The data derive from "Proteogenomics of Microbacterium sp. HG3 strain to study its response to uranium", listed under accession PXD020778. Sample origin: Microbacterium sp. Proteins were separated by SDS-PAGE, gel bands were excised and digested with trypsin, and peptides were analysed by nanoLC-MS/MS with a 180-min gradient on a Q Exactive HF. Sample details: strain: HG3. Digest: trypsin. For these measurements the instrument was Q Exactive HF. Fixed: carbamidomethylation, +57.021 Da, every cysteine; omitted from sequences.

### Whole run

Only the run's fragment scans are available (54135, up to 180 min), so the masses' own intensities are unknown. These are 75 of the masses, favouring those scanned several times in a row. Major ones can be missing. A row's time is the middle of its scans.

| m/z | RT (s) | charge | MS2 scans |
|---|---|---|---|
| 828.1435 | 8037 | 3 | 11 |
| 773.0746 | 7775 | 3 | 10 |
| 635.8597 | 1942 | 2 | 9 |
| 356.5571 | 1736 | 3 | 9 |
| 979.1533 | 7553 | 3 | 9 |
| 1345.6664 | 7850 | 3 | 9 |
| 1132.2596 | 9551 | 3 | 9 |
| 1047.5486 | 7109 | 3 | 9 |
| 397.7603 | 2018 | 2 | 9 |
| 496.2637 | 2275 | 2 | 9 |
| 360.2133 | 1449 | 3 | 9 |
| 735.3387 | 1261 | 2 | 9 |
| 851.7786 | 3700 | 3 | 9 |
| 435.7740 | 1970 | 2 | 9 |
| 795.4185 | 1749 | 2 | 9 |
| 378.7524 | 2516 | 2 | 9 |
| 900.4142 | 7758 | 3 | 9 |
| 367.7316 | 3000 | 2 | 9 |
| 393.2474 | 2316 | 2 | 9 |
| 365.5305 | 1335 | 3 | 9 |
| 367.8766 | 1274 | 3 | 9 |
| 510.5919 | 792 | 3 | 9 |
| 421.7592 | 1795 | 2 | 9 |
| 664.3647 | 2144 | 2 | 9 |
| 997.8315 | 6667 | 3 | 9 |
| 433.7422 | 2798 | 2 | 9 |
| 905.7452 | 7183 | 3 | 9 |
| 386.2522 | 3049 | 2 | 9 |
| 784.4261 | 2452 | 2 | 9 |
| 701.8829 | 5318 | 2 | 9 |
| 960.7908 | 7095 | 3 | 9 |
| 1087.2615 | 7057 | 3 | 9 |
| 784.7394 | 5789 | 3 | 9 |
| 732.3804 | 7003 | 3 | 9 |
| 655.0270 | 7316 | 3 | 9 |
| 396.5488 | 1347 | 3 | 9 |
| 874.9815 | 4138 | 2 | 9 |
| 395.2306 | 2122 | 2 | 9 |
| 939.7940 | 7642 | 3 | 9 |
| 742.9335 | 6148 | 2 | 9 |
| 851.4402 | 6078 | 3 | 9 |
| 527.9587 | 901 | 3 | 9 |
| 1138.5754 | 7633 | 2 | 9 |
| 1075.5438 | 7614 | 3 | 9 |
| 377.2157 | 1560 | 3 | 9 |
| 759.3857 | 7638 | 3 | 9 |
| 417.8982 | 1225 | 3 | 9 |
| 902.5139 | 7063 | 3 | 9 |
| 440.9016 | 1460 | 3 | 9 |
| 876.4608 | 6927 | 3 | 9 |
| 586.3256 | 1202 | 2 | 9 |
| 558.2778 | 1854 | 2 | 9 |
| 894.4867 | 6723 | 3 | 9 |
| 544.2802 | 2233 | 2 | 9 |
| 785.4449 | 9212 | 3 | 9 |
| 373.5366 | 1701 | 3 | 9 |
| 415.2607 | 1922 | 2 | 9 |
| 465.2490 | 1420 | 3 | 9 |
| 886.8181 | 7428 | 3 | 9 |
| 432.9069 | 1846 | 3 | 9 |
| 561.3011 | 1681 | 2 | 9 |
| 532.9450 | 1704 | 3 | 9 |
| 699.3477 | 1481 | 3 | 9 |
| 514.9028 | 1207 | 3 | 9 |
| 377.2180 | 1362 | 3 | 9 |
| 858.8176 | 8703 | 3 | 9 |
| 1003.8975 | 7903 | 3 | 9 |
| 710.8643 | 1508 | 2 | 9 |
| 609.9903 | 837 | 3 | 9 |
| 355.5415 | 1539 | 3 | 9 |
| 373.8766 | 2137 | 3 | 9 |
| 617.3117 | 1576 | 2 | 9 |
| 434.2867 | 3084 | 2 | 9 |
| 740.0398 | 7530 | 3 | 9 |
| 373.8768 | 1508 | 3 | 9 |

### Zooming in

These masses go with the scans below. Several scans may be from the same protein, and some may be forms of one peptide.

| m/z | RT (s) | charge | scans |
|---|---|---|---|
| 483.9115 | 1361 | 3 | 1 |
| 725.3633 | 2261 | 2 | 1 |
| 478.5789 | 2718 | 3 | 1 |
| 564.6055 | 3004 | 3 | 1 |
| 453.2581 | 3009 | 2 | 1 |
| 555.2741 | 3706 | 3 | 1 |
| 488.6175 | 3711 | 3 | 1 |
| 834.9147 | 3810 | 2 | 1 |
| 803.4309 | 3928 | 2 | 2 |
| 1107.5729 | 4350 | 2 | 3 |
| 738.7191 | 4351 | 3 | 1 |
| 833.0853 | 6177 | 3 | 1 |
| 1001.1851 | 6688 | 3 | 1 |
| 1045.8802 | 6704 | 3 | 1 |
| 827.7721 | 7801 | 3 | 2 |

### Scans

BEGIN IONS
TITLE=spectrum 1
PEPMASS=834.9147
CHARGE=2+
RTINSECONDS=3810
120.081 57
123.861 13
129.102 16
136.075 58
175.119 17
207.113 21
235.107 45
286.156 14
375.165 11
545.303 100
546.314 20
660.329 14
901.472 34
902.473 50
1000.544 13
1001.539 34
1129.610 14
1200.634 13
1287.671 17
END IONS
Fragment annotation:
175.119 → y_1 +R
545.303 → y_5
660.329 → y_6 +D
901.472 → y_8 +QI
1000.544 → y_9 +V
1200.634 → y_11 +AQ(deam)
235.107 → b_2 +YA
207.113 → a_2
120.081 → F immonium
136.075 → Y immonium
Match: YAFSAQ(deam)VQIDPTATR
Est. probability: 0.65
Could also be: YAFSAQVQ(deam)IDPTATR (confidence 0.30)
Same sequence; the site is what is uncertain.

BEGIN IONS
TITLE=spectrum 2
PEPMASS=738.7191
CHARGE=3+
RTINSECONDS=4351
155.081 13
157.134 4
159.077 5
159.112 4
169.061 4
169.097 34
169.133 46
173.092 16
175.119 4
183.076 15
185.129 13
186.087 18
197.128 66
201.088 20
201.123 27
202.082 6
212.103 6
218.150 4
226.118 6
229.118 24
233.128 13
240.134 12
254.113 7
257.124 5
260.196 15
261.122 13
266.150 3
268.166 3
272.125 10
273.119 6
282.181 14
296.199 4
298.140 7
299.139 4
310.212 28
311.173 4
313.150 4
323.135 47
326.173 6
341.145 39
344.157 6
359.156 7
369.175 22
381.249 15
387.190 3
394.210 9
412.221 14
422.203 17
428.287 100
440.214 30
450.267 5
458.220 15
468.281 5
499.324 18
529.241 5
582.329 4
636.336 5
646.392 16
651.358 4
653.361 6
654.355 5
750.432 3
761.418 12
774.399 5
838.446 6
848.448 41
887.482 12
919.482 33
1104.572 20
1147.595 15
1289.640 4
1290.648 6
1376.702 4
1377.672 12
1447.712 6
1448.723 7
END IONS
Fragment annotation:
260.196 → y_2 +IK
428.287 → y_4 +PA
499.324 → y_5 +A
646.392 → y_6 +F
761.418 → y_7 +D
848.448 → y_8 +S
919.482 → y_9 +A
1104.572 → y_11 +GQ
1289.640 → y_14 +GGA
1376.702 → y_15 +S
1447.712 → y_16 +A
201.088 → b_2 +EA
272.125 → b_3 +A
359.156 → b_4 +S
458.220 → b_5 +V
654.355 → b_7 +PV
183.076 → b_2-18
254.113 → b_3-18
341.145 → b_4-18
440.214 → b_5-18
636.336 → b_7-18
173.092 → a_2
157.134 → internal-IA-28
159.077 → internal-AS
169.097 → internal-AP
169.133 → internal-VP-28
185.129 → internal-IA
186.087 → internal-GQ
197.128 → internal-VP
202.082 → internal-SGG
240.134 → internal-APA
257.124 → internal-AGQ
273.119 → internal-ASGG
282.181 → internal-PAI
296.199 → internal-VPV
310.212 → internal-PVI
344.157 → internal-GQAS
381.249 → internal-PVIA
468.281 → internal-PVIAS
1448.723 → y_16 13C
Match: EAASVPVIASGGAGQASDFAPAIK
Est. probability: 0.99

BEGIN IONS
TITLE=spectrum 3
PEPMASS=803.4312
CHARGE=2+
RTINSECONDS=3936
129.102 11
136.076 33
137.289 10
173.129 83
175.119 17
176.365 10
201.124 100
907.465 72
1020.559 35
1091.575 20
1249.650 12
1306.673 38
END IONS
Fragment annotation:
907.465 → y_8
1020.559 → y_9 +I
1091.575 → y_10 +A
1249.650 → y_12 +GT
1306.673 → y_13 +G
201.124 → b_2 +SL
129.102 → y_1-18
173.129 → a_2
Match: SLVGGTAISNGFQNLK
Est. probability: 0.90

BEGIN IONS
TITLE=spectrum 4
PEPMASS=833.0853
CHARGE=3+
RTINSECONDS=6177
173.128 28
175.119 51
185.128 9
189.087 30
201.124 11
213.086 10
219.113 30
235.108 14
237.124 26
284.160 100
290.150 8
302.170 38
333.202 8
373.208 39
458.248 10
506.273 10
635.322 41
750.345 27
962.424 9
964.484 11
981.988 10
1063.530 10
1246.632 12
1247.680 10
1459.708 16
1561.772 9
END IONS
Fragment annotation:
175.119 → y_1 +R
506.273 → y_4 +TVM
635.322 → y_5 +E
750.345 → y_6 +D
962.424 → y_8 +PD
189.087 → b_2 +ST
302.170 → b_3 +L
373.208 → b_4 +A
284.160 → b_3-18
173.128 → internal-TV-28
185.128 → internal-LA
201.124 → internal-TV
213.086 → internal-PD
219.113 → internal-AF
235.108 → internal-AY
290.150 → internal-AFA
Match: STLAYAFAAALIADRPDDETVMR
Est. probability: 0.90

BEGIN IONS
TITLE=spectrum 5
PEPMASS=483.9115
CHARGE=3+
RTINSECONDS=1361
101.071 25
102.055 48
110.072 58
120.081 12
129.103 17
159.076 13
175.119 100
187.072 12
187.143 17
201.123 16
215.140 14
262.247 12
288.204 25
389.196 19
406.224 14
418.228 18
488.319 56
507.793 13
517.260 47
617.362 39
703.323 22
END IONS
Fragment annotation:
175.119 → y_1 +R
288.204 → y_2 +I
488.319 → y_4 +SI
617.362 → y_5 +E
389.196 → b_3 +RTM
517.260 → b_4 +Q
703.323 → b_6 +AD
159.076 → internal-AD-28
187.072 → internal-AD
201.123 → internal-SI
101.071 → Q immonium
102.055 → E immonium
Match: RTMQADEESIIR as its M+1 isotope
Est. probability: 0.90

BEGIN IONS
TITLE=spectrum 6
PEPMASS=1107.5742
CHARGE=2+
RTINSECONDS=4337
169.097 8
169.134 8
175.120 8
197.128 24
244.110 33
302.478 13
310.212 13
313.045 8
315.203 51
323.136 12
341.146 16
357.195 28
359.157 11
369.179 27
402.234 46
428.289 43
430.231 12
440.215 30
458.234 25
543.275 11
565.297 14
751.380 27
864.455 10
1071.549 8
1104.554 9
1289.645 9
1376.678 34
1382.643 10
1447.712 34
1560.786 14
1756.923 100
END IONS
Same neutral mass as scan 2, at another charge and at about the same time. Shared peaks include scan 2's b_4, y_4, y_11, y_14, y_15 and y_16.
Fragment annotation:
428.289 → y_4
1104.554 → y_11
1289.645 → y_14 +GGA
1376.678 → y_15 +S
1447.712 → y_16 +A
1560.786 → y_17 +I
1756.923 → y_19 +PV
359.157 → b_4
458.234 → b_5 +V
341.146 → b_4-18
440.215 → b_5-18
430.231 → a_5
169.097 → internal-AP
169.134 → internal-VP-28
197.128 → internal-VP
310.212 → internal-PVI
Match: EAASVPVIASGGAGQASDFAPAIK
Est. probability: 0.90

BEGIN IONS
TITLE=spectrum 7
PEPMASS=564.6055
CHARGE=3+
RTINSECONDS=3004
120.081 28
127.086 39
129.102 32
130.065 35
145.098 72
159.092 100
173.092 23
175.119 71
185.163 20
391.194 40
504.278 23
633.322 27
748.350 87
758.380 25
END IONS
Fragment annotation:
175.119 → y_1 +R
391.194 → y_3 +TD
504.278 → y_4 +L
633.322 → y_5 +E
748.350 → y_6 +D
173.092 → b_2 +TA
758.380 → b_8
145.098 → a_2
159.092 → W immonium
Match: TADRISGGWDELTDR
Est. probability: 0.99

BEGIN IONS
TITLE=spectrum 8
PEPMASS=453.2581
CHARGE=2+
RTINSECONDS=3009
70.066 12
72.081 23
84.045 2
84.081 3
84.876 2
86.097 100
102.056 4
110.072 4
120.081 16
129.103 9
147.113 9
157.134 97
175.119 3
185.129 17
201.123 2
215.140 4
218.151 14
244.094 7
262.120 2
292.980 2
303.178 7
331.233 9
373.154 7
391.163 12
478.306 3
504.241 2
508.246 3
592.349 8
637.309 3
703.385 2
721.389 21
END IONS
Fragment annotation:
147.113 → y_1 +K
218.151 → y_2 +A
331.233 → y_3 +L
478.306 → y_4 +F
592.349 → y_5 +N
721.389 → y_6 +E
185.129 → b_2 +AL
129.103 → y_1-18
201.123 → y_2-17
703.385 → y_6-18
157.134 → a_2
244.094 → internal-EN
262.120 → internal-NF
373.154 → internal-ENF-18
391.163 → internal-ENF
84.045 → E-18 immonium
84.081 → K-17 immonium
86.097 → L/I immonium
102.056 → E immonium
120.081 → F immonium
Match: ALENFLAK
Est. probability: 0.99

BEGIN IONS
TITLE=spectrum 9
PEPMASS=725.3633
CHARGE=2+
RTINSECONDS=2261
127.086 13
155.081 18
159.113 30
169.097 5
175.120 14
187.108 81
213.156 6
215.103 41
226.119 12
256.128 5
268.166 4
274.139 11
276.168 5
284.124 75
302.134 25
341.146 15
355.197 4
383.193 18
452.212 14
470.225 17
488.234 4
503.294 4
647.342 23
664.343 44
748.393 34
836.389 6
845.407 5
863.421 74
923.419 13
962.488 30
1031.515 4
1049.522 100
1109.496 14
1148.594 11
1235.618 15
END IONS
Fragment annotation:
175.120 → y_1 +R
276.168 → y_2 +T
503.294 → y_5 +GAV
647.342 → y_7 +GS
748.393 → y_8 +T
863.421 → y_9 +D
962.488 → y_10 +V
1049.522 → y_11 +S
1148.594 → y_12 +V
1235.618 → y_13 +S
215.103 → b_2 +DV
302.134 → b_3 +S
488.234 → b_5 +VS
845.407 → y_9-18
1031.515 → y_11-18
284.124 → b_3-18
383.193 → b_4-18
470.225 → b_5-18
187.108 → a_2
274.139 → a_3
Match: DVSVSVDTGSGAVTR
Est. probability: 0.99
Probable second peptide in the scan: GPADWSGDPQYTR, charge 2, m/z 725.32; its peaks: b_2 155.081, b_3 226.119, b_4 341.146, y_5 664.343, y_7 836.389, y_8 923.419, y_9 1109.496

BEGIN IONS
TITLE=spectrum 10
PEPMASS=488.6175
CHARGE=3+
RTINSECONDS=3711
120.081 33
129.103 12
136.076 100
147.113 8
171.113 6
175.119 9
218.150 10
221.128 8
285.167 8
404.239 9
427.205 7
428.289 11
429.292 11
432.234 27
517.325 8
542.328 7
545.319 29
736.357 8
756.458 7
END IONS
Fragment annotation:
147.113 → y_1 +K
218.150 → y_2 +A
428.289 → y_4 +PL
542.328 → y_5 +N
756.458 → y_7 +TL
285.167 → b_2 +RQ
432.234 → b_3 +F
545.319 → b_4 +L
129.103 → y_1-18
404.239 → a_3
517.325 → a_4
120.081 → F immonium
136.076 → Y immonium
Match: RQFLYTLNPLAK
Est. probability: 0.99

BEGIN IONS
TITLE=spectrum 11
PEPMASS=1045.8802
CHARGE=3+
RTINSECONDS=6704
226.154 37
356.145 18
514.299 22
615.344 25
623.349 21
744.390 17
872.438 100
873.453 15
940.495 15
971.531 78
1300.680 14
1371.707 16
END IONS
Fragment annotation:
514.299 → y_4
615.344 → y_5 +T
744.390 → y_6 +E
872.438 → y_8 +GA
971.531 → y_9 +V
1300.680 → y_12 +ETV
1371.707 → y_13 +A
940.495 → b_9
226.154 → internal-PK
356.145 → internal-PEE
623.349 → internal-PKPSNV
Match: VSMPKPSNVPEELTALAAETVVGAETPIER
Est. probability: 0.90

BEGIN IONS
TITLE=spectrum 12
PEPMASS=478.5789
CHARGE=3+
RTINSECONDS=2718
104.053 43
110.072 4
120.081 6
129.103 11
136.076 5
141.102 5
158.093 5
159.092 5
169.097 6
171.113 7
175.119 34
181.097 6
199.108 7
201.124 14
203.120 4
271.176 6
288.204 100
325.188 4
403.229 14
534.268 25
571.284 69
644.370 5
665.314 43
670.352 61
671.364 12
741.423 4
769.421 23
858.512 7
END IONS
Fragment annotation:
175.119 → y_1 +R
288.204 → y_2 +I
403.229 → y_3 +D
534.268 → y_4 +M
665.314 → y_5 +M
571.284 → b_5
670.352 → b_6 +V
769.421 → b_7 +V
158.093 → y_1-17
271.176 → y_2-17
741.423 → a_7
104.053 → M immonium
Match: TTRPDVVMMDIR
Est. probability: 0.99

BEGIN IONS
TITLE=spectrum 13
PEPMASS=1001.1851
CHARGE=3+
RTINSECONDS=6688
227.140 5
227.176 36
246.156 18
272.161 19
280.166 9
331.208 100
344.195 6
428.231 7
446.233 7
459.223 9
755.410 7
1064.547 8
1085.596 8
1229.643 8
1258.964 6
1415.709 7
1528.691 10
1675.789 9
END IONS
Fragment annotation: no assignments
Match: no confident match

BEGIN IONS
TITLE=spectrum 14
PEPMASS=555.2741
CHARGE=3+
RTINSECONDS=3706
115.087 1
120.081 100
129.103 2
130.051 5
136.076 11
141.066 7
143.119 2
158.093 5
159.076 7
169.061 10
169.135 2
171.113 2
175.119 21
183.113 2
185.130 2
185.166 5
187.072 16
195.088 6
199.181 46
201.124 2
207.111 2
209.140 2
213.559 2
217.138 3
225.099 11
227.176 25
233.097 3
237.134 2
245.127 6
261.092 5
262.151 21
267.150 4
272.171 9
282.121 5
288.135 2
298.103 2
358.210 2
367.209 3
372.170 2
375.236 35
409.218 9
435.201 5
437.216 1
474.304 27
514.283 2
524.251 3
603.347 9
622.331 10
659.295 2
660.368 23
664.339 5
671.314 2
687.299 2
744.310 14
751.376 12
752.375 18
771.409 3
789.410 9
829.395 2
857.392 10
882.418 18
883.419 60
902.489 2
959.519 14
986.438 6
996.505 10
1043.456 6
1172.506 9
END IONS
Fragment annotation:
175.119 → y_1 +R
262.151 → y_2 +S
375.236 → y_3 +I
474.304 → y_4 +V
603.347 → y_5 +E
660.368 → y_6 +G
789.410 → y_7 +E
902.489 → y_8 +L
959.519 → y_9 +G
187.072 → b_2 +EG
158.093 → y_1-17
245.127 → y_2-17
358.210 → y_3-17
169.061 → b_2-18
744.310 → b_7-18
857.392 → b_8-18
986.438 → b_9-18
1043.456 → b_10-18
1172.506 → b_11-18
159.076 → a_2
143.119 → internal-GL-28
171.113 → internal-GL
183.113 → internal-IS-18
195.088 → internal-HG
201.124 → internal-IS
225.099 → internal-SH
282.121 → internal-SHG
372.170 → internal-FSH
437.216 → internal-HGLE
120.081 → F immonium
Match: EGFFSHGLEGEVISR
Est. probability: 0.99

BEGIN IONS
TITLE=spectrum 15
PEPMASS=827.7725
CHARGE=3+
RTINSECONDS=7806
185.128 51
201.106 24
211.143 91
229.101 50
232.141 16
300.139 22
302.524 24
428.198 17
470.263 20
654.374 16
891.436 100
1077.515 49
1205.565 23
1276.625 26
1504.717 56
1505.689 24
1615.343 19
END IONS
Fragment annotation:
232.141 → y_2 +GR
891.436 → y_8
1077.515 → y_9 +W
1205.565 → y_10 +Q
1276.625 → y_11 +A
1504.717 → y_13 +PM
185.128 → b_2 +LA
654.374 → b_7
201.106 → internal-PM-28
211.143 → internal-IP
229.101 → internal-PM
300.139 → internal-PMA
428.198 → internal-PMAQ
Match: LALADGIPLIPMAQWGTQEIMGR
Est. probability: 0.90

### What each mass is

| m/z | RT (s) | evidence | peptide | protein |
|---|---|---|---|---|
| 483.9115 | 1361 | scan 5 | RTMQADEESIIR as its M+1 isotope | Response regulator transcription factor (A0ACD4B3V8) |
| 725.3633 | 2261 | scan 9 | DVSVSVDTGSGAVTR | Endo-alpha-N-acetylgalactosaminidase (A0AAD3ZXP0) |
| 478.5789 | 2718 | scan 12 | TTRPDVVMMDIR | - |
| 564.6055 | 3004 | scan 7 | TADRISGGWDELTDR | Cysteine protease (A0A4Y4B7M9) |
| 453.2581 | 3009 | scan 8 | ALENFLAK | Cysteine protease (A0A4Y4B7M9) |
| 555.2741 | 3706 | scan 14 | EGFFSHGLEGEVISR | Cysteine protease (A0A4Y4B7M9) |
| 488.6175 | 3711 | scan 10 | RQFLYTLNPLAK | - |
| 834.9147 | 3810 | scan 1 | YAFSAQ(deam)VQIDPTATR (site uncertain) | Endo-alpha-N-acetylgalactosaminidase (A0AAD3ZXP0) |
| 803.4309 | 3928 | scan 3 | SLVGGTAISNGFQNLK | Cysteine protease (A0A4Y4B7M9) |
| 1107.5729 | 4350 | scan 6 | EAASVPVIASGGAGQASDFAPAIK | - |
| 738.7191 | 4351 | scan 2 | EAASVPVIASGGAGQASDFAPAIK | - |
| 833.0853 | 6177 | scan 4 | STLAYAFAAALIADRPDDETVMR | - |
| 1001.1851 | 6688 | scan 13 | unlabelled | - |
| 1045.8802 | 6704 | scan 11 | VSMPKPSNVPEELTALAAETVVGAETPIER | Cysteine protease (A0A4Y4B7M9) |
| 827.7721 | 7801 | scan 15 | LALADGIPLIPMAQWGTQEIMGR | - |

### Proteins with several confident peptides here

- Scans 1 and 9: 2 peptides of Endo-alpha-N-acetylgalactosaminidase (F6W70_11765, A0AAD3ZXP0, Microbacterium maritypicum). These scans cover residues 944-973 of its 1725 residues.
- Scans 3, 7, 8, 11 and 14: 5 peptides of Cysteine protease (MLI01_16170, A0A4Y4B7M9, Microbacterium maritypicum). These scans cover residues 423-452, 455-477, 657-671 and 755-770 of its 798 residues.